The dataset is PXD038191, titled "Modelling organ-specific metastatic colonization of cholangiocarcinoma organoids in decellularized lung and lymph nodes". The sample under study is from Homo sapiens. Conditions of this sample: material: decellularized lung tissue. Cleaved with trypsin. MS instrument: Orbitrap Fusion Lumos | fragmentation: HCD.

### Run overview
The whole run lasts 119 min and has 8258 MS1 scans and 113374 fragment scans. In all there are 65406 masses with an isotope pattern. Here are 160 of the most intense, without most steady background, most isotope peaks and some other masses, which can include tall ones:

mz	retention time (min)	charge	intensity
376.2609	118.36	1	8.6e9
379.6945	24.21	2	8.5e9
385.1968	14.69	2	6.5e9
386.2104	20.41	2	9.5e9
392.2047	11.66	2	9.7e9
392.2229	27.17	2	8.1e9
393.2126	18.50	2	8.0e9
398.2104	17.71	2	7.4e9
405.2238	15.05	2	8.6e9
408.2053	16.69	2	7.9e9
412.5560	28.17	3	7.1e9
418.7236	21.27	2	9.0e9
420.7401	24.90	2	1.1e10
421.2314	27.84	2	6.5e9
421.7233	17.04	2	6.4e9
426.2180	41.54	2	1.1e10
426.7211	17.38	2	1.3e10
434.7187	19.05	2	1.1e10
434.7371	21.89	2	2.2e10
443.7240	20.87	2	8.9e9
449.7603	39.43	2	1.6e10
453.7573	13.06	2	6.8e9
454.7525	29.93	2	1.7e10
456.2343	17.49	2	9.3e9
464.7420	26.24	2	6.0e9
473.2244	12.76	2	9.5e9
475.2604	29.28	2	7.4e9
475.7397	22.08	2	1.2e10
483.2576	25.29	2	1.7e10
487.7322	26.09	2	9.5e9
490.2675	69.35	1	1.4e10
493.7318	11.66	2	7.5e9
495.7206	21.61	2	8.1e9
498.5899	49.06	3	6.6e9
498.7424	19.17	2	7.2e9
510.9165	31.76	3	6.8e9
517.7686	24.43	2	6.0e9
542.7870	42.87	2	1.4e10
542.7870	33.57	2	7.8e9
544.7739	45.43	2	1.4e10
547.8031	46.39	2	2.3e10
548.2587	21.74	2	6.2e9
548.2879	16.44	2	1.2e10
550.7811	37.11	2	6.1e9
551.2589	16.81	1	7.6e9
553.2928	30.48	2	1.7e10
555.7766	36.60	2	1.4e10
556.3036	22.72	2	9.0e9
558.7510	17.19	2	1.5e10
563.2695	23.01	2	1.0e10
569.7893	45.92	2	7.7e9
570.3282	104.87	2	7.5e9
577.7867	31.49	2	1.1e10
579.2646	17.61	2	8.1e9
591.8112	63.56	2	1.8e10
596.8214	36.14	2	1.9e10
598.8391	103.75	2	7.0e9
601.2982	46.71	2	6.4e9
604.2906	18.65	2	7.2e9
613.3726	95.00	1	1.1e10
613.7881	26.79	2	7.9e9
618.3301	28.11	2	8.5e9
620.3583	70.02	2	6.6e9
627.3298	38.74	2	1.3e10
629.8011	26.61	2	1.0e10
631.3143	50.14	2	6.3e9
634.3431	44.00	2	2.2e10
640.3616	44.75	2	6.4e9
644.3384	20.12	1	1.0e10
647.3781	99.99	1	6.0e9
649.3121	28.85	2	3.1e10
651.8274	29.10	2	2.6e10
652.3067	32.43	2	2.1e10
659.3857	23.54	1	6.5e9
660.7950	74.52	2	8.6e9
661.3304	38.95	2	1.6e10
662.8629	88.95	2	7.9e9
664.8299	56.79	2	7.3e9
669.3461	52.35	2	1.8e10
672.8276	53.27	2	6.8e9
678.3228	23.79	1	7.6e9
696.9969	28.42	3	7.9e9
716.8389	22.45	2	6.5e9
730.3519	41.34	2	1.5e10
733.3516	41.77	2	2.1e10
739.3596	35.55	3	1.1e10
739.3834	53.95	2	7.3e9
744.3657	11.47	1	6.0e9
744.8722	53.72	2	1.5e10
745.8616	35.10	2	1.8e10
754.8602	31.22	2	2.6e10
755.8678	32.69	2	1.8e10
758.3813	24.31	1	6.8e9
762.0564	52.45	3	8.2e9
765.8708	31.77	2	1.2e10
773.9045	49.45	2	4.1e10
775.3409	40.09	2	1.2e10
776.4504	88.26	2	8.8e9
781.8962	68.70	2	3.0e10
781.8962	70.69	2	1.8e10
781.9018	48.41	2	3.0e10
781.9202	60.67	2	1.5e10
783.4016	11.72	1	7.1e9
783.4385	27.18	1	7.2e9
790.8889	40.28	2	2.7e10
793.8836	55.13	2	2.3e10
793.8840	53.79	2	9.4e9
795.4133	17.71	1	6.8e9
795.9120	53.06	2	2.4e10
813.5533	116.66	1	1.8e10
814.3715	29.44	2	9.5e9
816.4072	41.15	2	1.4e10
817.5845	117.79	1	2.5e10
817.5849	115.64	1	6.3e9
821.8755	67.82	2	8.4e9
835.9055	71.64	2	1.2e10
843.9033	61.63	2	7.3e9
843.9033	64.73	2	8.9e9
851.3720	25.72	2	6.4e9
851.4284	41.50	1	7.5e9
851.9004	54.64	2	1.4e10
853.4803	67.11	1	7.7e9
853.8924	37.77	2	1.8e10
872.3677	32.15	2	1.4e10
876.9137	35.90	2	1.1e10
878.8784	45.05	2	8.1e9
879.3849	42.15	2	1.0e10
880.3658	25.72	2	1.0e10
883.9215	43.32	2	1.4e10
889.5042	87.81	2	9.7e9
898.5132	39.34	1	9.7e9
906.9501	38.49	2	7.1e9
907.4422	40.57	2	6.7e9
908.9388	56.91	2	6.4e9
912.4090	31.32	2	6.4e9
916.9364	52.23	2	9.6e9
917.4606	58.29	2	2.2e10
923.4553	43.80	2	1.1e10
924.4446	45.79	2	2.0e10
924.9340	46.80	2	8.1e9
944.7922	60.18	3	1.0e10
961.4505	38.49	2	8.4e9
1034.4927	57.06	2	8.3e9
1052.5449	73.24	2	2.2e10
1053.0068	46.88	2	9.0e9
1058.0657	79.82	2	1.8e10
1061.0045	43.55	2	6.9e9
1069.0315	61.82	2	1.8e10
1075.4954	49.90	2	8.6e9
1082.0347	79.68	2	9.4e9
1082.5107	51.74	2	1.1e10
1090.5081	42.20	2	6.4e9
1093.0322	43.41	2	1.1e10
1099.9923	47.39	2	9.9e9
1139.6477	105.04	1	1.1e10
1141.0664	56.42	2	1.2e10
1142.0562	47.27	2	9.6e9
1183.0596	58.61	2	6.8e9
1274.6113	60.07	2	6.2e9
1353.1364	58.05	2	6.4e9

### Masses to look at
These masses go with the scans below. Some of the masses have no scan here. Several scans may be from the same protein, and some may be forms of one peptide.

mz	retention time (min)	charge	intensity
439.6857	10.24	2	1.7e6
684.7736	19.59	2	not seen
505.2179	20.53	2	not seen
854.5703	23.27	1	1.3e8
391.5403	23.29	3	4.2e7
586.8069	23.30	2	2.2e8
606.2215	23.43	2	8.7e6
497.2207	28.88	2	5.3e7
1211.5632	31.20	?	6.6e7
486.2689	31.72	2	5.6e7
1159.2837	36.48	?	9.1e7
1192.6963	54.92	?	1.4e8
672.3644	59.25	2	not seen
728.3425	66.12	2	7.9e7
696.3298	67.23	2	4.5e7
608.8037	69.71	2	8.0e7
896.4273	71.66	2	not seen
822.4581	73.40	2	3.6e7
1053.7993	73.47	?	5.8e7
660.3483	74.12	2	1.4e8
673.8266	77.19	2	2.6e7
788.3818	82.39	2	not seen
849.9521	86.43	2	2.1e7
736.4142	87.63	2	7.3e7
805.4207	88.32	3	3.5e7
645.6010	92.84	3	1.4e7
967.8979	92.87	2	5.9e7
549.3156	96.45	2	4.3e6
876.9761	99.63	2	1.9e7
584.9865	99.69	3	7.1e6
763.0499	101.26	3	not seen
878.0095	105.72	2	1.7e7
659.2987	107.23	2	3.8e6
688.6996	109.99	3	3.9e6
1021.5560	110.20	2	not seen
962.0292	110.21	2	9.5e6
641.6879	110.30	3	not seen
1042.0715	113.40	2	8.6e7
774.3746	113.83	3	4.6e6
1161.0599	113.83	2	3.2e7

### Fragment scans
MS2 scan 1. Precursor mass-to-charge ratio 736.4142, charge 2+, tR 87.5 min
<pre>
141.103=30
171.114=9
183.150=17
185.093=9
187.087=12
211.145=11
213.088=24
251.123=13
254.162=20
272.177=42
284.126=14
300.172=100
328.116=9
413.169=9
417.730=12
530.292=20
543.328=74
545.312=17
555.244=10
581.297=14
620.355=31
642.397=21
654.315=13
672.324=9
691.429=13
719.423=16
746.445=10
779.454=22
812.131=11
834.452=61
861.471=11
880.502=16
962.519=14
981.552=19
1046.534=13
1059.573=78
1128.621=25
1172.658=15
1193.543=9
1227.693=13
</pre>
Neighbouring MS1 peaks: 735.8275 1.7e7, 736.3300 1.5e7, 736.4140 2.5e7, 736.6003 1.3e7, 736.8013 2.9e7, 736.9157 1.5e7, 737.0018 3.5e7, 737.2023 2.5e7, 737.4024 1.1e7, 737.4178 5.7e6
Putative IDs: {"LWLPTDSATVLQK": 0.90}
Interpreted peaks: [(272.177, "a2"), (300.172, "b2"), (530.292, "y10^2+"), (746.445, "y7"), (861.471, "y8"), (962.519, "y9"), (1059.573, "y10"), (1172.658, "y11")]

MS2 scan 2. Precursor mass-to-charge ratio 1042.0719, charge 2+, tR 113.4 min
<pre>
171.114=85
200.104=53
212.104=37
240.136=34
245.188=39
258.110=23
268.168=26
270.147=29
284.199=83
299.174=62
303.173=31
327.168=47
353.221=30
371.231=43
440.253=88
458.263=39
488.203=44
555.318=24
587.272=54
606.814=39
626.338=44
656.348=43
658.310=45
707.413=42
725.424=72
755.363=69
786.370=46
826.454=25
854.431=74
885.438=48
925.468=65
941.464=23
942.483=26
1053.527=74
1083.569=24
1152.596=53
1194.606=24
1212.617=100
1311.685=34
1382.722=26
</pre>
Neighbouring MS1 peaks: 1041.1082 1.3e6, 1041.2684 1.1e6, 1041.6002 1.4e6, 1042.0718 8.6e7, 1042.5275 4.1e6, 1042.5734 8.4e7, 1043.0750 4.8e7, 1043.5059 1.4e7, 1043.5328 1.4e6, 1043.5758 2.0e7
Putative IDs: {"AVLSSPAVTEQEVAQVASAIL": 0.99}
Interpreted peaks: [(171.114, "b2"), (200.104, "internal AQ"), (245.188, "y2"), (258.110, "internal EQ"), (268.168, "internal PAV"), (284.199, "b3"), (299.174, "internal VAQ"), (353.221, "b4-18"), (371.231, "b4"), (440.253, "b5-18"), (458.263, "b5"), (488.203, "internal TEQE"), (555.318, "b6"), (707.413, "b8-18"), (725.424, "b8"), (1083.569, "b11"), (1194.606, "b12-18"), (1212.617, "b12"), (1311.685, "b13"), (1382.722, "b14")]

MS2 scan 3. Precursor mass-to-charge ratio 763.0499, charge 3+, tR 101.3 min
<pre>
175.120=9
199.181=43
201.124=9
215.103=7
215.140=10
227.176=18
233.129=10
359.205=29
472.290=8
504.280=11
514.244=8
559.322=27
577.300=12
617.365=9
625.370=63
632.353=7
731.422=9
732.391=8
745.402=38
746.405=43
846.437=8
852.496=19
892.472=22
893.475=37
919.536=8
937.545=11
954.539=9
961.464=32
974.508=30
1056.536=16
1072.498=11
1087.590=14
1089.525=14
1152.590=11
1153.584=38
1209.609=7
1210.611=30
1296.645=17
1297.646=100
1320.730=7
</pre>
Putative IDs: {"EISPDTTLLDLQN(+0.98)NDISELR": 0.85, "another sequence or form": 0.15}
Interpreted peaks: [(175.120, "y1"), (215.140, "a2"), (504.280, "y4"), (617.365, "y5"), (732.391, "y6"), (846.437, "y7"), (961.464, "y8"), (1072.498, "y9-17"), (1089.525, "y9")]

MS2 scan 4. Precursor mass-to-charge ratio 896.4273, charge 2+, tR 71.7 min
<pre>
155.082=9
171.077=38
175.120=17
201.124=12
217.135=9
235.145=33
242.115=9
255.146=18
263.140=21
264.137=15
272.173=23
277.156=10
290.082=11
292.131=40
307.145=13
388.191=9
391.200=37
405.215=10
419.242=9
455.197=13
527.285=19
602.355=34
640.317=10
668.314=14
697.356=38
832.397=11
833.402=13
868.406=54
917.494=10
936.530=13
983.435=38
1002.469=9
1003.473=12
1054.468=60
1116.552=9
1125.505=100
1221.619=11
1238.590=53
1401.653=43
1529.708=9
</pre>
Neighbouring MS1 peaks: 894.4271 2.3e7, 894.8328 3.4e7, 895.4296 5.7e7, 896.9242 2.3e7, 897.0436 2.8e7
Putative IDs: {"VYQYLAADC(+57.02)TSTFPR": 0.99}
Interpreted peaks: [(175.120, "y1"), (235.145, "a2"), (255.146, "y2-17"), (263.140, "b2"), (264.137, "internal YQ-28"), (272.173, "y2"), (277.156, "internal YL"), (292.131, "internal YQ"), (391.200, "b3"), (405.215, "internal QYL"), (419.242, "y3"), (455.197, "internal YQY"), (868.406, "y7"), (983.435, "y8"), (1054.468, "y9"), (1125.505, "y10"), (1238.590, "y11"), (1401.653, "y12"), (1529.708, "y13")]

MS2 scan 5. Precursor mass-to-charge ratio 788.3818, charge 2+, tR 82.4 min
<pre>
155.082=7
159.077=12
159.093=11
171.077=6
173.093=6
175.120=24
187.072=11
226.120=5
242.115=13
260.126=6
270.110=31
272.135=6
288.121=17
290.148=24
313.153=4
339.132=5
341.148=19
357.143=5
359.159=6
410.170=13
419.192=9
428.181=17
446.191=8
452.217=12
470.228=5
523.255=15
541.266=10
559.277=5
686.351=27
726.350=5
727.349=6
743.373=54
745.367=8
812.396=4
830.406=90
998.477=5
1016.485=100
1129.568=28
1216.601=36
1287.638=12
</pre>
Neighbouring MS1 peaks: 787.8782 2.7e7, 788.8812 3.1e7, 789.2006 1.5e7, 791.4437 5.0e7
Putative IDs: {"N(+0.98)ATASLWSGPGLEDR selected as M+1": 0.90}
Interpreted peaks: [(155.082, "internal GP"), (159.077, "a2"), (159.093, "Imm-W"), (173.093, "internal AT"), (175.120, "y1"), (187.072, "b2"), (242.115, "internal SGP"), (260.126, "a3"), (270.110, "b3-18"), (272.135, "y2-18"), (288.121, "b3"), (290.148, "y2"), (341.148, "b4-18"), (359.159, "b4"), (419.192, "y3"), (428.181, "b5-18"), (446.191, "b5"), (541.266, "b6-18"), (559.277, "b6"), (686.351, "y6"), (726.350, "y7-17"), (727.349, "b7-18"), (743.373, "y7"), (812.396, "y8-18"), (830.406, "y8"), (998.477, "y9-18"), (1016.485, "y9"), (1129.568, "y10"), (1216.601, "y11"), (1287.638, "y12")]

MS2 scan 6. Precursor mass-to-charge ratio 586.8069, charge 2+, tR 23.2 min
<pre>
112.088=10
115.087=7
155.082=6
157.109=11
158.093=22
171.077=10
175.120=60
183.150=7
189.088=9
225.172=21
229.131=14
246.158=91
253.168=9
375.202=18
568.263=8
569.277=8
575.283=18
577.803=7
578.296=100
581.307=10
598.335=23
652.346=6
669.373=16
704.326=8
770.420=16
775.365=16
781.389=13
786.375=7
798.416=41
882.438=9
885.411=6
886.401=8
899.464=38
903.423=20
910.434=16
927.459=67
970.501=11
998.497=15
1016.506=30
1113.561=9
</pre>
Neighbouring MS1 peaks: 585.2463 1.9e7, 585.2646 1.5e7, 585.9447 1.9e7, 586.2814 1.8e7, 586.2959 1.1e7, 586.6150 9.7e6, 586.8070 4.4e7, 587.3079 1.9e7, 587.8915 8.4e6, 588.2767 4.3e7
Putative IDs: {"RLQAEAEEAR": 0.99}
Interpreted peaks: [(112.088, "Imm-R-17"), (157.109, "y1-18"), (158.093, "y1-17"), (175.120, "y1"), (229.131, "y2-17"), (246.158, "y2"), (253.168, "b2-17"), (375.202, "y3"), (575.283, "y5"), (577.803, "p-18^2+"), (578.296, "p-17^2+"), (581.307, "b5-17"), (598.335, "b5"), (652.346, "b6-17"), (669.373, "b6"), (704.326, "y6"), (770.420, "a7"), (775.365, "y7"), (781.389, "b7-17"), (798.416, "b7"), (885.411, "y8-18"), (886.401, "y8-17"), (899.464, "a8"), (903.423, "y8"), (910.434, "b8-17"), (927.459, "b8"), (970.501, "a9"), (998.497, "b9"), (1016.506, "y9")]

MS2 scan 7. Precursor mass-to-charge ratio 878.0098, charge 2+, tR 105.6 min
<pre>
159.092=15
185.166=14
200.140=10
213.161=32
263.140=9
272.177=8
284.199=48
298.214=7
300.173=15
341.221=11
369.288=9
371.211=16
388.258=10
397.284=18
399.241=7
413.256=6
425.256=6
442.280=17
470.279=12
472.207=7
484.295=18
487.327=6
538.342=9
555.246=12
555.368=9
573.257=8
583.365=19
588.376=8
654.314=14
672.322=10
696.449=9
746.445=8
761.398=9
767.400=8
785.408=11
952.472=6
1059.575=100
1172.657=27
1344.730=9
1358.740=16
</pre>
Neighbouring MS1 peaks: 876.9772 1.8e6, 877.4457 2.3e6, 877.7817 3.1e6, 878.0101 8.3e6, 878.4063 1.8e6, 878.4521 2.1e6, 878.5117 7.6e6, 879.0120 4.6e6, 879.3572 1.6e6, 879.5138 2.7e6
Compared with scan 1, the neutral mass is about 283.19 Da heavier. Shared peaks include that scan's y7, y10 and y11. Shifted by that mass: scan 1's b2 to 583.365 (b5 here).
Putative IDs: {"VLALWLPTDSATVLQK": 0.99}
Interpreted peaks: [(159.092, "Imm-W"), (185.166, "a2"), (213.161, "b2"), (272.177, "internal LW-28"), (284.199, "b3"), (298.214, "internal LAL"), (300.173, "internal LW"), (341.221, "internal VLQ"), (369.288, "a4"), (371.211, "internal ALW"), (388.258, "y3"), (397.284, "b4"), (413.256, "internal LWL"), (472.207, "internal PTDSA"), (484.295, "internal LALW"), (487.327, "y4"), (555.368, "a5"), (573.257, "internal PTDSAT"), (583.365, "b5"), (588.376, "y5"), (696.449, "b6"), (746.445, "y7"), (1059.575, "y10"), (1172.657, "y11"), (1358.740, "y12")]

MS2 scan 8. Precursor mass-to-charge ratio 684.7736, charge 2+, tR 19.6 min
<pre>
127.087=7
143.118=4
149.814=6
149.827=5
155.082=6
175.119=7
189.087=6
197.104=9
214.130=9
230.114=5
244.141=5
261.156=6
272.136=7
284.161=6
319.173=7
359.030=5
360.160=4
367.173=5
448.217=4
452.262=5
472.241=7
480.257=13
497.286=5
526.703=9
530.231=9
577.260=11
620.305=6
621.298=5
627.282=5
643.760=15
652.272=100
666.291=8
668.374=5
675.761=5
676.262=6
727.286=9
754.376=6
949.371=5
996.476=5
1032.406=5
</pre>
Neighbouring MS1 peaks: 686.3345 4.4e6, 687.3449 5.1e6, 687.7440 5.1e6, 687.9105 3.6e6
Putative IDs: {"RDM(+15.99)PC(+57.02)DEESGR selected as M+1": 0.95}
Interpreted peaks: [(175.119, "y1"), (214.130, "y2-18"), (244.141, "a2"), (272.136, "b2"), (319.173, "y3"), (448.217, "y4"), (577.260, "y5"), (652.272, "p-64^2+"), (675.761, "p-17^2+"), (676.262, "b5"), (727.286, "b6-64"), (949.371, "y8"), (1032.406, "y9-64")]

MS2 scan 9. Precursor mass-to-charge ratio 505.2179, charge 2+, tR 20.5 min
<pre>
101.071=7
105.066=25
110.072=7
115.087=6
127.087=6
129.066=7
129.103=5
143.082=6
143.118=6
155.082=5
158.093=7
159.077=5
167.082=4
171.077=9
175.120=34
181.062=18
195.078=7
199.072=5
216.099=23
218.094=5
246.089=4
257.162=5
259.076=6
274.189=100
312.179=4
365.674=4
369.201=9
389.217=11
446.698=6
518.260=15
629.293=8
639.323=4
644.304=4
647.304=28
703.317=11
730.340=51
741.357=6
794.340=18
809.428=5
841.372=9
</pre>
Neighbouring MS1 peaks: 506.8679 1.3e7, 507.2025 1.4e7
Putative IDs: {"SQM(+15.99)EEDVR": 0.99}
Interpreted peaks: [(101.071, "Imm-Q"), (158.093, "y1-17"), (175.120, "y1"), (199.072, "b2-17"), (216.099, "b2"), (257.162, "y2-17"), (274.189, "y2"), (389.217, "y3"), (518.260, "y4"), (629.293, "y5-18"), (647.304, "y5"), (730.340, "y6-64"), (794.340, "y6")]

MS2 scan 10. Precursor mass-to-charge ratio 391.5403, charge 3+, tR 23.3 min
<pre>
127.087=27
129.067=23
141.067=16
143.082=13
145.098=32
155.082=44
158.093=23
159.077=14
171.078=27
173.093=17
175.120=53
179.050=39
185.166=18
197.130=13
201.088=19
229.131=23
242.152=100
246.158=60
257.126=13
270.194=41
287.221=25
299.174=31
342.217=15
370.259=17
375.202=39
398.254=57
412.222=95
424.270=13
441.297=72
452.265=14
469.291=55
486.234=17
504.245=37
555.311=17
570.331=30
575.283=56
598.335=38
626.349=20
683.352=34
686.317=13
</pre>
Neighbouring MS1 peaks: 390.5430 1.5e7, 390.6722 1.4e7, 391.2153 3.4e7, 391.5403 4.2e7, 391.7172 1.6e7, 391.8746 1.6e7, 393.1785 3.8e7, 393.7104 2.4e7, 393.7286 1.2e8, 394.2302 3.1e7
The same neutral mass as scan 6, in a different charge state and at about the same time. Shared peaks include scan 6's b5, y1, y2, y3 and y5.
Putative IDs: {"RLQAEAEEAR": 0.99}
Interpreted peaks: [(127.087, "b2-17^2+"), (158.093, "y1-17"), (173.093, "internal AE-28"), (175.120, "y1"), (201.088, "internal AE"), (229.131, "y2-17"), (242.152, "internal LQ"), (246.158, "y2"), (270.194, "b2"), (370.259, "a3"), (375.202, "y3"), (398.254, "b3"), (441.297, "a4"), (452.265, "b4-17"), (469.291, "b4"), (486.234, "y4-18"), (504.245, "y4"), (575.283, "y5"), (598.335, "b5"), (686.317, "y6-18")]

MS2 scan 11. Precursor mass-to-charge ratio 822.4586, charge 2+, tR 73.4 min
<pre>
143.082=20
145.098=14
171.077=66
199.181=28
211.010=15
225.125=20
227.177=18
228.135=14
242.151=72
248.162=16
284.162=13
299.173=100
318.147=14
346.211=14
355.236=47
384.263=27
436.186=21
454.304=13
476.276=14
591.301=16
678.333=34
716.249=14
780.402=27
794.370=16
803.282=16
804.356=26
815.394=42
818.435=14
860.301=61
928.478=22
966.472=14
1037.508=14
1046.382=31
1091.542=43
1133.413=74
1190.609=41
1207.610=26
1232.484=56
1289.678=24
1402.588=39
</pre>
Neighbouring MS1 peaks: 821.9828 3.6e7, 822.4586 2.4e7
Putative IDs: {"LLQVVYLHSN(+0.98)N(+0.98)ITK": 0.99}
Interpreted peaks: [(199.181, "a2"), (227.177, "b2"), (248.162, "y2"), (355.236, "b3"), (454.304, "b4"), (476.276, "y4"), (591.301, "y5"), (678.333, "y6"), (815.394, "y7"), (928.478, "y8"), (1091.542, "y9"), (1190.609, "y10"), (1289.678, "y11")]

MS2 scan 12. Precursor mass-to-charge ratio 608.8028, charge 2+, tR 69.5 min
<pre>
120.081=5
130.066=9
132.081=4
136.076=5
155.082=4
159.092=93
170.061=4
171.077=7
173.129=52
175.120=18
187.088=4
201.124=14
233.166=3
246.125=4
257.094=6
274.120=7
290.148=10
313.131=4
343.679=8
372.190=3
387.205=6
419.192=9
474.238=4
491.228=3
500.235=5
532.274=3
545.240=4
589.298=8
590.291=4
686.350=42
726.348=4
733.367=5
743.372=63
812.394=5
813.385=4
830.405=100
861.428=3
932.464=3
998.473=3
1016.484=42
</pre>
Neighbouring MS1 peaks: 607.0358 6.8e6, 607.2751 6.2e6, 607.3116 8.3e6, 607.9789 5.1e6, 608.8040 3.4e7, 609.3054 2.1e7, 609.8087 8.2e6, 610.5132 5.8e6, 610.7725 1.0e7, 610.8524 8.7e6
Putative IDs: {"SLWSGPGLEDR": 0.99}
Interpreted peaks: [(155.082, "internal GP"), (159.092, "Imm-W"), (173.129, "a2"), (175.120, "y1"), (201.124, "b2"), (246.125, "internal WS-28"), (274.120, "internal WS"), (290.148, "y2"), (343.679, "y6^2+"), (372.190, "y7^2+"), (387.205, "b3"), (419.192, "y3"), (474.238, "b4"), (500.235, "y9-17^2+"), (532.274, "y4"), (589.298, "y5"), (686.350, "y6"), (726.348, "y7-17"), (743.372, "y7"), (812.394, "y8-18"), (813.385, "y8-17"), (830.405, "y8"), (998.473, "y9-18"), (1016.484, "y9")]

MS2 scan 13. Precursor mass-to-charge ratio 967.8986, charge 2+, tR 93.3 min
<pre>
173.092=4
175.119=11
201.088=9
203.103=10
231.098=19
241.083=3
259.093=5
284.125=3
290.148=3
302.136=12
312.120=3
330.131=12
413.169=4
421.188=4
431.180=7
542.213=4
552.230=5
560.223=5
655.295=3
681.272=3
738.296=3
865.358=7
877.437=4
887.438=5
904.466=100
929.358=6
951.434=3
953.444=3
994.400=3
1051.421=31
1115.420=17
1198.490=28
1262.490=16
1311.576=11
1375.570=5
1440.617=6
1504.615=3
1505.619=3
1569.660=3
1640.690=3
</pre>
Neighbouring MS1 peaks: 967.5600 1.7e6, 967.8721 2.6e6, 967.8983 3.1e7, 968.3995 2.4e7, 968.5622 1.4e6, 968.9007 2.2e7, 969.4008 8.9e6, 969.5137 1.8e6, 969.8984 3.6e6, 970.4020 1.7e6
Putative IDs: {"TEAEELFGETM(+15.99)EMMDR": 0.99}
Interpreted peaks: [(175.119, "y1"), (203.103, "a2"), (231.098, "b2"), (284.125, "b3-18"), (290.148, "y2"), (302.136, "b3"), (312.120, "internal EAE-18"), (330.131, "internal EAE"), (413.169, "b4-18"), (421.188, "y3"), (431.180, "b4"), (542.213, "b5-18"), (552.230, "y4"), (560.223, "b5"), (655.295, "b6-18"), (681.272, "y5"), (865.358, "y7-64"), (929.358, "y7"), (994.400, "y8-64"), (1051.421, "y9-64"), (1115.420, "y9"), (1198.490, "y10-64"), (1262.490, "y10"), (1311.576, "y11-64"), (1375.570, "y11"), (1440.617, "y12-64"), (1504.615, "y12"), (1505.619, "y12 iso1"), (1569.660, "y13-64"), (1640.690, "y14-64")]

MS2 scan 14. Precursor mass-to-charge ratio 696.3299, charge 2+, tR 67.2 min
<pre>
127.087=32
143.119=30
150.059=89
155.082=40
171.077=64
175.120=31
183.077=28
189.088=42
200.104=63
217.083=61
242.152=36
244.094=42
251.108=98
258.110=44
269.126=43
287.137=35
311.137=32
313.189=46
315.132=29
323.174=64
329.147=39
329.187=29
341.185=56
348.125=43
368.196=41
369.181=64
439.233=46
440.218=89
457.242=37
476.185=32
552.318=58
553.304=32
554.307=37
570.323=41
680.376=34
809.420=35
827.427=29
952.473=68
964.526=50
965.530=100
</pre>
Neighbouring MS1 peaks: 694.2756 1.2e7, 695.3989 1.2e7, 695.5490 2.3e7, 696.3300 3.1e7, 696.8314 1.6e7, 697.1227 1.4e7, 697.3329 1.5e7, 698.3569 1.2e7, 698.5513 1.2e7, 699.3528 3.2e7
Putative IDs: {"QGTVALQEAQDTM": 0.99}
Interpreted peaks: [(150.059, "y1"), (189.088, "internal DT-28"), (200.104, "internal AQ"), (217.083, "internal DT"), (242.152, "internal LQ"), (244.094, "internal QD"), (251.108, "y2"), (258.110, "internal QE"), (269.126, "b3-18"), (287.137, "b3"), (311.137, "internal QEA-18"), (313.189, "internal ALQ"), (315.132, "internal AQD"), (329.147, "internal QEA"), (348.125, "y3-18"), (368.196, "b4-18"), (369.181, "b4-17"), (439.233, "b5-18"), (440.218, "b5-17"), (457.242, "b5"), (476.185, "y4-18"), (552.318, "b6-18"), (553.304, "b6-17"), (570.323, "b6"), (680.376, "b7-18"), (809.420, "b8-18"), (827.427, "b8")]

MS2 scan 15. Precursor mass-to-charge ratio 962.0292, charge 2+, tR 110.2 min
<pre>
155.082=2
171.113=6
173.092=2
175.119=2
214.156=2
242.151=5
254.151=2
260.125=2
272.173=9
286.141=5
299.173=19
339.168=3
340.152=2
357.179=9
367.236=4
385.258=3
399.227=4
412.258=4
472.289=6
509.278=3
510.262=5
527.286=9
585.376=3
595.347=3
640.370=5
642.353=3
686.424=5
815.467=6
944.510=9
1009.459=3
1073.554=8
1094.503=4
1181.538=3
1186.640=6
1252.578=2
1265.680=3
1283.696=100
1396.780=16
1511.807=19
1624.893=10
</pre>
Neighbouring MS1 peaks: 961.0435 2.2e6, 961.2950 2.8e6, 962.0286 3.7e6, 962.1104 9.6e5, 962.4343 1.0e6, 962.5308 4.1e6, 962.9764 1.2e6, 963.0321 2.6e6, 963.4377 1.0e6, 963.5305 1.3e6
Putative IDs: {"GLQLDLPLEEETLSLPR": 0.99}
Interpreted peaks: [(171.113, "b2"), (175.119, "y1"), (214.156, "internal LQ-28"), (242.151, "internal LQ"), (272.173, "y2"), (299.173, "b3"), (357.179, "internal QLD"), (385.258, "y3"), (412.258, "b4"), (472.289, "y4"), (509.278, "b5-18"), (510.262, "b5-17"), (527.286, "b5"), (585.376, "y5"), (640.370, "b6"), (642.353, "y11^2+"), (686.424, "y6"), (815.467, "y7"), (944.510, "y8"), (1073.554, "y9"), (1186.640, "y10"), (1265.680, "y11-18"), (1283.696, "y11"), (1396.780, "y12"), (1511.807, "y13"), (1624.893, "y14")]

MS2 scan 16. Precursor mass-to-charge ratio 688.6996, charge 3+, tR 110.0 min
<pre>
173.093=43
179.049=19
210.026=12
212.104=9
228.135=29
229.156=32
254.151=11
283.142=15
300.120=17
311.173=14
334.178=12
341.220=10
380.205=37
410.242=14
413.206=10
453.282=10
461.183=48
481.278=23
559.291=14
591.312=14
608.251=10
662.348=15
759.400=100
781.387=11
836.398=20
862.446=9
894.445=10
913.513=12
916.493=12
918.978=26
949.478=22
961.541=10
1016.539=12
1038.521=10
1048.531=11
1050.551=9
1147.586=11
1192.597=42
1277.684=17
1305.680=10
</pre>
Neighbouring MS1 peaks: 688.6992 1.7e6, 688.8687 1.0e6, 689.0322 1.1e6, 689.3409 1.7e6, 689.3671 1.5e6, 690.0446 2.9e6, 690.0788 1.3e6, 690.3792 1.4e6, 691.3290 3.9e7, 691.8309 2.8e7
Putative IDs: {"VQLNLMDLVSGIPATQSQK plus a sodium ion in place of a proton (+21.982 Da), site not determined": 0.90}
Interpreted peaks: [(173.093, "y3-17^2+"), (228.135, "b2"), (341.220, "b3"), (380.205, "y7^2+"), (591.312, "y5"), (662.348, "y6"), (759.400, "y7"), (836.398, "b7"), (862.446, "y16^2+"), (918.978, "y17^2+"), (949.478, "b8"), (1016.539, "y10"), (1192.597, "b11"), (1277.684, "a12"), (1305.680, "b12")]

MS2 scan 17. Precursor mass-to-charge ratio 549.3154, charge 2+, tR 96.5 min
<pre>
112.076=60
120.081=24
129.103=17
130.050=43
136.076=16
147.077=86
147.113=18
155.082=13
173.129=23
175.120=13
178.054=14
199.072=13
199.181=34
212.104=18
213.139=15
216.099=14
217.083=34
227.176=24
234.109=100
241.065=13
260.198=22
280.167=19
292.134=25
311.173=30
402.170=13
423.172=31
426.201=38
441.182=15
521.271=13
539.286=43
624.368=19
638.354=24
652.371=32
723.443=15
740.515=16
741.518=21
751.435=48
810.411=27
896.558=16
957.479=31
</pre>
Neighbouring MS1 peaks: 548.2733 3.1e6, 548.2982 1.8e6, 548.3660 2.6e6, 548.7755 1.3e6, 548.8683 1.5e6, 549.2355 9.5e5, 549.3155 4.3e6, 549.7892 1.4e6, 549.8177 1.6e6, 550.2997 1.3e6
Putative IDs: {"LPNVDLVLSQ": 0.99}
Interpreted peaks: [(130.050, "y1-17"), (147.077, "y1"), (216.099, "y2-18"), (217.083, "y2-17"), (234.109, "y2"), (311.173, "internal PNV"), (426.201, "internal PNVD"), (521.271, "b5-18"), (539.286, "b5"), (638.354, "internal PNVDLV"), (652.371, "b6"), (723.443, "a7"), (751.435, "b7")]

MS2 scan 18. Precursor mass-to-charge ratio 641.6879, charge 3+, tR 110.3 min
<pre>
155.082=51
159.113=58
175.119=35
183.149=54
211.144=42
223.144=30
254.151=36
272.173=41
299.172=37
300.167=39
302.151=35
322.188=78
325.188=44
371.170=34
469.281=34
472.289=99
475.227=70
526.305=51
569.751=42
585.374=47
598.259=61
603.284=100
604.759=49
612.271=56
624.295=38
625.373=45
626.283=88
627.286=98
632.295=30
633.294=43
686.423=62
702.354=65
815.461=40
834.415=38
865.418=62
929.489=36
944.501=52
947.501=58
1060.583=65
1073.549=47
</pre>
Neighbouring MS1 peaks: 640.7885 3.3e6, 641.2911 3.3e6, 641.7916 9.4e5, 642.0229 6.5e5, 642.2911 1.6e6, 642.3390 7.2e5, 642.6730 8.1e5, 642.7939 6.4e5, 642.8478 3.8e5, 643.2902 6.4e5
Same neutral mass as scan 15, in a different charge state and at about the same time. Shared peaks include scan 15's y1, y2, y4, y5, y6, y7, y8 and y9.
Putative IDs: {"GLQLDLPLEEETLSLPR": 0.99}
Interpreted peaks: [(175.119, "y1"), (272.173, "y2"), (299.172, "b3"), (472.289, "y4"), (585.374, "y5"), (686.423, "y6"), (815.461, "y7"), (944.501, "y8"), (1073.549, "y9")]

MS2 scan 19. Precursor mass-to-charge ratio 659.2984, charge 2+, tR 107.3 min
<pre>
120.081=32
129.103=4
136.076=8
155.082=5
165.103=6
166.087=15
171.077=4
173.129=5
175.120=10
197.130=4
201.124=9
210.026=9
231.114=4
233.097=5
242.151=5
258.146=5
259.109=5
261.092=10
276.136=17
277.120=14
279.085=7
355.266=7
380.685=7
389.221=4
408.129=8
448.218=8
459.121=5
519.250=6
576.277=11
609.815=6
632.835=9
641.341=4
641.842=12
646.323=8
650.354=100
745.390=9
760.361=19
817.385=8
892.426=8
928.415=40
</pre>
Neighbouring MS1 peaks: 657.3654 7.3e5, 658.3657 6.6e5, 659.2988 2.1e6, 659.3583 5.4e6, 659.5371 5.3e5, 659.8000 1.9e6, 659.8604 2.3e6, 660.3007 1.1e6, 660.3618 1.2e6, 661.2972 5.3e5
Putative IDs: {"FQLQEVM(+15.99)MEF": 0.90, "FQLQEVMM(+15.99)EF": 0.10}
Interpreted peaks for the first candidate: [(120.081, "Imm-F"), (166.087, "y1"), (259.109, "b2-17"), (276.136, "b2"), (277.120, "y2-18"), (389.221, "b3"), (408.129, "internal M(+15.99)ME"), (646.323, "b5"), (745.390, "b6"), (892.426, "b7")]

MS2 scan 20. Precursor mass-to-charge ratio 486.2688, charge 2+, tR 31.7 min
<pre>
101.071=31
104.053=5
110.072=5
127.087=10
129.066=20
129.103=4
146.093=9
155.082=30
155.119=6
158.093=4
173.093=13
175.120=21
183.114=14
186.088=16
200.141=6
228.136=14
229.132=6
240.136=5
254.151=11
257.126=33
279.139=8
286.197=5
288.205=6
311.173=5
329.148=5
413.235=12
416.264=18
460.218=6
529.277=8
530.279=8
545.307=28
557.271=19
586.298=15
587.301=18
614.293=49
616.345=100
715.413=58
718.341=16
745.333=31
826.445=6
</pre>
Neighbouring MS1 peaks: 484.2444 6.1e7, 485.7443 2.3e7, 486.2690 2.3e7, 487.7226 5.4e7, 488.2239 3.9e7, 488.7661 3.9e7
Putative IDs: {"AGQVAEQLR": 0.99}
Interpreted peaks: [(101.071, "a2"), (129.066, "b2"), (158.093, "y1-17"), (175.120, "y1"), (186.088, "internal GQ"), (200.141, "internal QV-28"), (228.136, "internal QV"), (229.132, "a3"), (257.126, "b3"), (288.205, "y2"), (329.148, "internal AEQ"), (413.235, "y7-18^2+"), (416.264, "y3"), (545.307, "y4"), (616.345, "y5"), (715.413, "y6"), (826.445, "y7-17")]

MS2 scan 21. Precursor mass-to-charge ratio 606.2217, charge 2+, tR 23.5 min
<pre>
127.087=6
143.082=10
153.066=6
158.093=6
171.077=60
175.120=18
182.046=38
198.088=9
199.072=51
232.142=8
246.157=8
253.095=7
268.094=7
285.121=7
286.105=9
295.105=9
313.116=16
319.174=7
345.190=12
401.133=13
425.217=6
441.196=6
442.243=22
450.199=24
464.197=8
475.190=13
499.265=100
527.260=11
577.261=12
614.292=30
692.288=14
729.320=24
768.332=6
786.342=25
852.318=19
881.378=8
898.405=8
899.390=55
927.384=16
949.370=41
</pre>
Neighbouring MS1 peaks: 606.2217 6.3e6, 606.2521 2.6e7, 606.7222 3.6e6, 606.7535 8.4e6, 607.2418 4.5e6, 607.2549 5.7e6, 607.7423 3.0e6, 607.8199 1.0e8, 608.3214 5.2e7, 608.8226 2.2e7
Putative IDs: {"DM(+15.99)PC(+57.02)DEESGR": 0.99}
Interpreted peaks: [(158.093, "y1-17"), (175.120, "y1"), (199.072, "b2-64"), (232.142, "y2"), (319.174, "y3"), (475.190, "y8^2+"), (577.261, "y5"), (692.288, "y6"), (852.318, "y7"), (949.370, "y8")]

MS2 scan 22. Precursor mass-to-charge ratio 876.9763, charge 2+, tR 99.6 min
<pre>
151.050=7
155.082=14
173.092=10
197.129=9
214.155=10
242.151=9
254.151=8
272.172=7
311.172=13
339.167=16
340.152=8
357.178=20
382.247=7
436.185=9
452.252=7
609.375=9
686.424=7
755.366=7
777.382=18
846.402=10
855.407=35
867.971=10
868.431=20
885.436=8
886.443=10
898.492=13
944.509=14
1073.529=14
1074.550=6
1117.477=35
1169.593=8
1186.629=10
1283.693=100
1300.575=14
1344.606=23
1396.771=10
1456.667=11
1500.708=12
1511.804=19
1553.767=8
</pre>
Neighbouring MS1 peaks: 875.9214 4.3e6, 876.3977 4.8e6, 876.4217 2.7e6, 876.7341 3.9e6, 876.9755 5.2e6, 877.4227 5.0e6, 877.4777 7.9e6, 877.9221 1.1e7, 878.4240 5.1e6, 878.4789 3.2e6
Relative to scan 18, the neutral mass is about 170.10 Da lighter. Recurring here: that scan's y2, y6 and y8.
Putative IDs: {"QLDLPLEEETLSLPR": 0.99}
Interpreted peaks: [(214.155, "a2"), (242.151, "b2"), (272.172, "y2"), (339.167, "b3-18"), (340.152, "b3-17"), (357.178, "b3"), (452.252, "b4-18"), (686.424, "y6"), (867.971, "p-18^2+"), (944.509, "y8"), (1186.629, "y10"), (1283.693, "y11"), (1396.771, "y12"), (1511.804, "y13")]

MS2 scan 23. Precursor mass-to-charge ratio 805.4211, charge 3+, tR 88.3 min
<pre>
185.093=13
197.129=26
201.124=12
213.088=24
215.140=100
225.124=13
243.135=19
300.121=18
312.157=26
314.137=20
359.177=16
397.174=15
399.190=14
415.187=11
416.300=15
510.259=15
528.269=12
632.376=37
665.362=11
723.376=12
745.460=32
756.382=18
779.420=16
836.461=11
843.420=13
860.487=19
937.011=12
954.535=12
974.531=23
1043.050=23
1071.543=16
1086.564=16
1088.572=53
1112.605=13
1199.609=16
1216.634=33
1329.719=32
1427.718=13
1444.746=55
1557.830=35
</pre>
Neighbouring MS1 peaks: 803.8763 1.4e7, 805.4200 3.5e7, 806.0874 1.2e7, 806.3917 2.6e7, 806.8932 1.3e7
Putative IDs: {"EISPDTTLLDLQNNDISELRK": 0.99}
Interpreted peaks: [(185.093, "internal SP"), (201.124, "internal IS"), (213.088, "internal PD"), (215.140, "a2"), (225.124, "b2-18"), (243.135, "b2"), (300.121, "internal SPD"), (312.157, "b3-18"), (314.137, "internal PDT"), (415.187, "internal PDTT"), (416.300, "y3"), (528.269, "internal PDTTL"), (632.376, "y5"), (665.362, "y11^2+"), (745.460, "y6"), (779.420, "y13^2+"), (860.487, "y7"), (937.011, "y16^2+"), (974.531, "y8"), (1043.050, "y18^2+"), (1071.543, "y9-17"), (1086.564, "y19^2+"), (1088.572, "y9"), (1199.609, "y10-17"), (1216.634, "y10"), (1329.719, "y11"), (1427.718, "y12-17"), (1444.746, "y12"), (1557.830, "y13")]

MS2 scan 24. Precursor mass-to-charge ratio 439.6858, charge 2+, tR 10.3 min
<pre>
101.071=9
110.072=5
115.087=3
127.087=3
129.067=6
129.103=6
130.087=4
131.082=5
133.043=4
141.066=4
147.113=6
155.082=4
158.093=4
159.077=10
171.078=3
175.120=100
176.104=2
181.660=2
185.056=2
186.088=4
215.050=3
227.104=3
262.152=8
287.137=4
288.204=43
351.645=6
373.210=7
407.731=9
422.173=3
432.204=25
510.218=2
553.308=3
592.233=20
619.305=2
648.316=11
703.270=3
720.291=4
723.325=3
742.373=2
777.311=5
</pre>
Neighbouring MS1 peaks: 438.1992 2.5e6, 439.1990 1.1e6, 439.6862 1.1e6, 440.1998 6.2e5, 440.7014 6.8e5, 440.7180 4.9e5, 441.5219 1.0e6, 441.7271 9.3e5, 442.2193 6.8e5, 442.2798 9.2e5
Putative IDs: {"TGQC(+57.02)PC(+57.02)R": 0.98}
Interpreted peaks: [(101.071, "Imm-Q"), (131.082, "a2"), (133.043, "Imm-C(cam)"), (141.066, "b2-18"), (158.093, "y1-17"), (159.077, "b2"), (175.120, "y1"), (186.088, "internal GQ"), (287.137, "b3"), (432.204, "y3"), (592.233, "y4"), (703.270, "y5-17"), (720.291, "y5"), (777.311, "y6")]

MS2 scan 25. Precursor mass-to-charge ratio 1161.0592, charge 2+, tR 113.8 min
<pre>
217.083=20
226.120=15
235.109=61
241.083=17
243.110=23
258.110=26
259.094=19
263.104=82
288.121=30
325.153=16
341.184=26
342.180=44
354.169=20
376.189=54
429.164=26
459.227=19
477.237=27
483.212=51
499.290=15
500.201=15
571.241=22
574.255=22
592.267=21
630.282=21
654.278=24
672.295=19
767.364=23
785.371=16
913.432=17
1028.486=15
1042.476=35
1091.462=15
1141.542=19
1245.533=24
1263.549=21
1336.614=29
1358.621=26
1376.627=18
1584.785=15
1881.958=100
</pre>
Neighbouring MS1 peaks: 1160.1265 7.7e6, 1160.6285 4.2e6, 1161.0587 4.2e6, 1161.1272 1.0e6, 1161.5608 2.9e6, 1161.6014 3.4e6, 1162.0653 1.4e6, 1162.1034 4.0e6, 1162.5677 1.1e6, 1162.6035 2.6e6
Putative IDs: {"DFLTDPDTDAATIQEVSEAVLA": 0.90}
Interpreted peaks: [(235.109, "a2"), (258.110, "internal DAA"), (263.104, "b2"), (288.121, "internal TDA"), (376.189, "b3"), (429.164, "internal TDPD"), (459.227, "b4-18"), (477.237, "b4"), (500.201, "internal PDTDA"), (571.241, "internal PDTDAA"), (574.255, "b5-18"), (592.267, "b5"), (1091.462, "b10"), (1245.533, "b12-18"), (1263.549, "b12"), (1358.621, "b13-18"), (1376.627, "b13")]

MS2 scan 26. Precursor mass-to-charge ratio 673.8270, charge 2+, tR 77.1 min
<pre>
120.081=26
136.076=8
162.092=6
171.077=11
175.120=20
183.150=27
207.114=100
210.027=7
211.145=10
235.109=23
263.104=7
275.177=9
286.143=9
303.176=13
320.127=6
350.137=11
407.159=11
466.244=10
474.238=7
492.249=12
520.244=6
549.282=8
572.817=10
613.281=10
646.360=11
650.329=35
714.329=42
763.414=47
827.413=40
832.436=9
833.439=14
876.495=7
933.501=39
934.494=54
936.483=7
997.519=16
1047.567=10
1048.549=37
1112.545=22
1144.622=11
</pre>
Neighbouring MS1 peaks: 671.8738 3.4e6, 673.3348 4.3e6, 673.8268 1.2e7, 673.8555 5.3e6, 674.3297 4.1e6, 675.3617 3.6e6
Putative IDs: {"SFN(+0.98)GLLTM(+15.99)YQR": 0.99}
Interpreted peaks: [(120.081, "Imm-F"), (136.076, "Imm-Y"), (175.120, "y1"), (207.114, "a2"), (235.109, "b2"), (263.104, "internal FN(+0.98)"), (286.143, "internal N(+0.98)GL"), (303.176, "y2"), (320.127, "internal FN(+0.98)G"), (350.137, "b3"), (407.159, "b4"), (466.244, "y3"), (492.249, "a5"), (520.244, "b5"), (549.282, "y4-64"), (613.281, "y4"), (650.329, "y5-64"), (714.329, "y5"), (763.414, "y6-64"), (827.413, "y6"), (876.495, "y7-64"), (997.519, "y8"), (1048.549, "y9-64"), (1112.545, "y9")]

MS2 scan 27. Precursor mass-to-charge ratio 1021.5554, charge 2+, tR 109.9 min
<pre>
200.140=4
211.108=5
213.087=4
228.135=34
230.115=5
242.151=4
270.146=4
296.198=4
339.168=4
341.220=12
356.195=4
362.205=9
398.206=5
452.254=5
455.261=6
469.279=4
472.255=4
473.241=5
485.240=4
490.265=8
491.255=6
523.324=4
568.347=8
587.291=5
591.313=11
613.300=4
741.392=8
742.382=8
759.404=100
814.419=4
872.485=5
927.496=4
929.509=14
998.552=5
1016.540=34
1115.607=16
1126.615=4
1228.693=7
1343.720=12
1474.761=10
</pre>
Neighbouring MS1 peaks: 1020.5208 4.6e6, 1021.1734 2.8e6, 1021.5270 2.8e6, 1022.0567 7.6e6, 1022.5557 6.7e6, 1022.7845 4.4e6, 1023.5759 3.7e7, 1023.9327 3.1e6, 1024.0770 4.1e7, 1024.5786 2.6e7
Compared with scan 16, this peptide measures about 21.98 Da lighter. Shared peaks include scan 16's b2, b3, y5, y7 and y10. Shifted by that mass: scan 16's b7 to 814.419, b8 to 927.496.
Putative IDs: {"VQLNLMDLVSGIPATQSQK": 0.99}
Interpreted peaks: [(200.140, "a2"), (211.108, "b2-17"), (228.135, "b2"), (230.115, "internal TQ"), (242.151, "internal QL"), (270.146, "internal PAT"), (341.220, "b3"), (356.195, "internal QLN"), (362.205, "y3"), (398.206, "internal PATQ"), (455.261, "b4"), (469.279, "internal QLNL"), (472.255, "y4-18"), (473.241, "y4-17"), (485.240, "internal PATQS"), (490.265, "y4"), (568.347, "b5"), (591.313, "y5"), (613.300, "internal PATQSQ"), (741.392, "y7-18"), (742.382, "y7-17"), (759.404, "y7"), (814.419, "b7"), (872.485, "y8"), (927.496, "b8"), (929.509, "y9"), (1016.540, "y10"), (1115.607, "y11"), (1228.693, "y12"), (1343.720, "y13"), (1474.761, "y14")]

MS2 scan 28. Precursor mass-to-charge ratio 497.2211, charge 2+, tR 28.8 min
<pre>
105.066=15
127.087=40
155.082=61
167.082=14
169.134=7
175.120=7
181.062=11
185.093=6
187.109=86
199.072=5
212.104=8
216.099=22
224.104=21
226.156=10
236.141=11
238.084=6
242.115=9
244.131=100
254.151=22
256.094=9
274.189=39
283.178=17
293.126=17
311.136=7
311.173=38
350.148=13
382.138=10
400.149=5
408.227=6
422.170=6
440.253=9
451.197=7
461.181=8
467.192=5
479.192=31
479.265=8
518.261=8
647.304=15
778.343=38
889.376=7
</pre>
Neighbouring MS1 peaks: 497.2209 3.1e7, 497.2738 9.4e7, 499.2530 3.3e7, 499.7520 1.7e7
Compared with scan 9, the neutral mass is about 15.99 Da lighter. Shared peaks include that scan's b2, y1, y2, y4 and y5. Moved by the same mass: that scan's y6 to 778.343.
Putative IDs: {"SQMEEDVR": 0.99}
Interpreted peaks: [(175.120, "y1"), (199.072, "b2-17"), (216.099, "b2"), (274.189, "y2"), (518.261, "y4"), (647.304, "y5"), (778.343, "y6"), (889.376, "y7-17")]

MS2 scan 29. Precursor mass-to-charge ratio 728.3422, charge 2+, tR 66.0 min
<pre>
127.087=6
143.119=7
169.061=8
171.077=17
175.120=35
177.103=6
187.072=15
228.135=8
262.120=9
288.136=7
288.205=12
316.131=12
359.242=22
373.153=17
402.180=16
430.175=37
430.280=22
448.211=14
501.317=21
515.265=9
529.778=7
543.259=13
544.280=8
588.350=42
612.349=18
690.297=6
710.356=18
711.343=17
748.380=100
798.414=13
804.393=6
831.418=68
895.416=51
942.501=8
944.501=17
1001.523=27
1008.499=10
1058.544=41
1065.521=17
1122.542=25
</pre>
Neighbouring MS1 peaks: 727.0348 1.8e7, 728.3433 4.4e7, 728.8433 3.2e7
Putative IDs: {"EGFGGLM(+15.99)C(+57.02)SAAAIR": 0.99}
Interpreted peaks: [(169.061, "b2-18"), (175.120, "y1"), (187.072, "b2"), (228.135, "internal GGL"), (262.120, "internal GFG"), (288.205, "y2"), (316.131, "b3-18"), (359.242, "y3"), (373.153, "b4-18"), (430.175, "b5-18"), (430.280, "y4"), (448.211, "y8^2+"), (501.317, "y5"), (543.259, "b6-18"), (588.350, "y6"), (690.297, "b7-18"), (748.380, "y7"), (831.418, "y8-64"), (895.416, "y8"), (944.501, "y9-64"), (1001.523, "y10-64"), (1008.499, "y9"), (1058.544, "y11-64"), (1065.521, "y10"), (1122.542, "y11")]

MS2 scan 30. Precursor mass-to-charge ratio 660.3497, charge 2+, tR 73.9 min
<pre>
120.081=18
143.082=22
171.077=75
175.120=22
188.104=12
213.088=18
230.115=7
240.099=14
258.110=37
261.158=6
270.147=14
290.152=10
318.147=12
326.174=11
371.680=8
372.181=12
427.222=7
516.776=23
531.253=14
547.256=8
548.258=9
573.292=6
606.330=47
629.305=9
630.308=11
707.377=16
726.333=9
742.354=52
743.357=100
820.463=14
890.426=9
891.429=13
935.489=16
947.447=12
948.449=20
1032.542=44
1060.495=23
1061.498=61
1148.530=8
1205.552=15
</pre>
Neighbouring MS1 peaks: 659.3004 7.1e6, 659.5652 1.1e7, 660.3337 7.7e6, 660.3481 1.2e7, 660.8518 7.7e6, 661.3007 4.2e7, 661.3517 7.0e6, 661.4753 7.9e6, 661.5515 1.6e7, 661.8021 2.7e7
Putative IDs: {"SSLPDLTPTFNK": 0.99}
Interpreted peaks: [(120.081, "Imm-F"), (261.158, "y2"), (270.147, "b3-18"), (326.174, "internal LPD"), (427.222, "internal PDLT"), (516.776, "y9^2+"), (606.330, "y5"), (707.377, "y6"), (820.463, "y7"), (935.489, "y8"), (1032.542, "y9")]

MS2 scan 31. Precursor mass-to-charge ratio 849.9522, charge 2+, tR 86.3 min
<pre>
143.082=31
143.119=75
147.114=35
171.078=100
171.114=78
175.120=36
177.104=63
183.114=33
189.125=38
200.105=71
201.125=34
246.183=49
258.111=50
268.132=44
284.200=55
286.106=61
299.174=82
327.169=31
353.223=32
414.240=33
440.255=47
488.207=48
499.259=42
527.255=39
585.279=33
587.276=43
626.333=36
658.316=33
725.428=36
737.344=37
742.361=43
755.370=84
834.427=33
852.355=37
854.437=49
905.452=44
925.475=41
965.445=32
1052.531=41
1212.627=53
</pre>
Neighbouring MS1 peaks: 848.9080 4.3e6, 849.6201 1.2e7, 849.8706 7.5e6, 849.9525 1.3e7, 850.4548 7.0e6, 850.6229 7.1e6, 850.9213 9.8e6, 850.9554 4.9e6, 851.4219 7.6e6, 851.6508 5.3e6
Compared with scan 2, this peptide measures about 384.24 Da lighter. Shared peaks include scan 2's b2, b3, b8 and b12.
Putative IDs: {"AVLSSPAVTEQEVAQVA": 0.90}
Interpreted peaks: [(143.119, "a2"), (171.114, "b2"), (189.125, "y2"), (284.200, "b3"), (299.174, "y3-18"), (353.223, "b4-18"), (440.255, "b5-18"), (488.207, "internal TEQE"), (725.428, "b8"), (1212.627, "b12")]

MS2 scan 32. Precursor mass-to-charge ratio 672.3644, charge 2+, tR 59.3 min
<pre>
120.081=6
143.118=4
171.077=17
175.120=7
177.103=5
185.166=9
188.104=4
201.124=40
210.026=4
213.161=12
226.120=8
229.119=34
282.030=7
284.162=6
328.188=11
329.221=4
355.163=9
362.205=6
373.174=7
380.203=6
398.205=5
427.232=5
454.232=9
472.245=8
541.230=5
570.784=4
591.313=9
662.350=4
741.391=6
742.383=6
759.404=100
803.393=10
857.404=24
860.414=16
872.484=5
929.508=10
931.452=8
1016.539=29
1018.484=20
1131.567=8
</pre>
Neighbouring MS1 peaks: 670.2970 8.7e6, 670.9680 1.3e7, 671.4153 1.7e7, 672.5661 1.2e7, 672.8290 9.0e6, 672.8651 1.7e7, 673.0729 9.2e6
Relative to scan 27, this peptide measures about 698.38 Da lighter. The peaks in common include that scan's y3, y5, y7, y8, y9 and y10. Shifted by that mass: scan 27's b8 to 229.119 (b2 here).
Putative IDs: {"DLVSGIPATQSQK": 0.99}
Interpreted peaks: [(185.166, "internal LV-28"), (201.124, "a2"), (213.161, "internal LV"), (229.119, "b2"), (328.188, "b3"), (362.205, "y3"), (380.203, "y7^2+"), (398.205, "internal PATQ"), (454.232, "b5-18"), (472.245, "b5"), (591.313, "y5"), (662.350, "y6"), (741.391, "y7-18"), (742.383, "y7-17"), (759.404, "y7"), (872.484, "y8"), (929.508, "y9"), (1016.539, "y10")]

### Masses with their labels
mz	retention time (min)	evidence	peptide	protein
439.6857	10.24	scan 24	TGQC(+57.02)PC(+57.02)R	LAMB3
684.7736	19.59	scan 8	RDM(+15.99)PC(+57.02)DEESGR selected as M+1	LAMB3
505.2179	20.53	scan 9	SQM(+15.99)EEDVR	LAMB3
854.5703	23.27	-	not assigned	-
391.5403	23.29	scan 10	RLQAEAEEAR	LAMB3
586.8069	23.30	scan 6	RLQAEAEEAR	LAMB3
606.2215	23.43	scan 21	DM(+15.99)PC(+57.02)DEESGR	LAMB3
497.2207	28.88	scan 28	SQMEEDVR	LAMB3
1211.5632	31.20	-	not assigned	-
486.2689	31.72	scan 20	AGQVAEQLR	LAMB3
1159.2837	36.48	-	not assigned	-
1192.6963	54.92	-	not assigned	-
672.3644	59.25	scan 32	DLVSGIPATQSQK	LAMB3
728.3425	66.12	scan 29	EGFGGLM(+15.99)C(+57.02)SAAAIR	LAMB3
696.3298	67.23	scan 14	QGTVALQEAQDTM	LAMB3
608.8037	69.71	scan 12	SLWSGPGLEDR	LAMB3
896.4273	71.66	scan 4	VYQYLAADC(+57.02)TSTFPR	LAMB3
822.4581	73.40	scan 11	LLQVVYLHSN(+0.98)N(+0.98)ITK	BGN
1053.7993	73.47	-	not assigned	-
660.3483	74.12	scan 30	SSLPDLTPTFNK	LAMB3
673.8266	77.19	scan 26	SFN(+0.98)GLLTM(+15.99)YQR	LAMB3
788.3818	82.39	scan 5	N(+0.98)ATASLWSGPGLEDR selected as M+1	LAMB3
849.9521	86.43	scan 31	AVLSSPAVTEQEVAQVA	LAMB3
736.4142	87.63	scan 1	LWLPTDSATVLQK	LAMB3
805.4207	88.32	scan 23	EISPDTTLLDLQNNDISELRK	BGN
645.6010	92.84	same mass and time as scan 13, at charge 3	TEAEELFGETM(+15.99)EMMDR	LAMB3
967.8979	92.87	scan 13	TEAEELFGETM(+15.99)EMMDR	LAMB3
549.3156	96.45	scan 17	LPNVDLVLSQ	LAMB3
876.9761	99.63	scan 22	QLDLPLEEETLSLPR	LAMB3
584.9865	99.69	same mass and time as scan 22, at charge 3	QLDLPLEEETLSLPR	LAMB3
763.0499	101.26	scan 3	EISPDTTLLDLQN(+0.98)NDISELR	BGN
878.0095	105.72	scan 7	VLALWLPTDSATVLQK	LAMB3
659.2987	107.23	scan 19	FQLQEVM(+15.99)MEF (site uncertain)	LAMB3
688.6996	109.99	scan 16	VQLNLMDLVSGIPATQSQK with a sodium ion in place of a proton (+21.982 Da); the site is not settled	LAMB3
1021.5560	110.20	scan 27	VQLNLMDLVSGIPATQSQK	LAMB3
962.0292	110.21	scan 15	GLQLDLPLEEETLSLPR	LAMB3
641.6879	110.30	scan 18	GLQLDLPLEEETLSLPR	LAMB3
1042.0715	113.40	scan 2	AVLSSPAVTEQEVAQVASAIL	LAMB3
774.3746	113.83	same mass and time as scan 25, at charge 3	DFLTDPDTDAATIQEVSEAVLA	LAMB3
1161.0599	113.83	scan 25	DFLTDPDTDAATIQEVSEAVLA	LAMB3

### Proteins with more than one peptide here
- Scans 1, 2, 4, 5, 6, 7, 8, 9, 10, 12, 13, 14, 15, 16, 17, 18, 19, 20, 21, 22, 24, 25, 26, 27, 28, 29, 30, 31 and 32: 25 peptides of Laminin subunit beta-3 (LAMB3, Q13751). These scans cover residues 114-123, 145-159, 189-207, 440-450, 497-517, 604-618, 636-656, 664-680, 688-698, 775-786, 832-840, 879-886, 897-931, 942-951, 961-970, 989-1001 and 1110-1125 of its 1172 residues.
- Scans 3, 11 and 23: 3 peptides of Biglycan (BGN, P21810). These scans cover residues 87-107 and 301-314 of its 368 residues.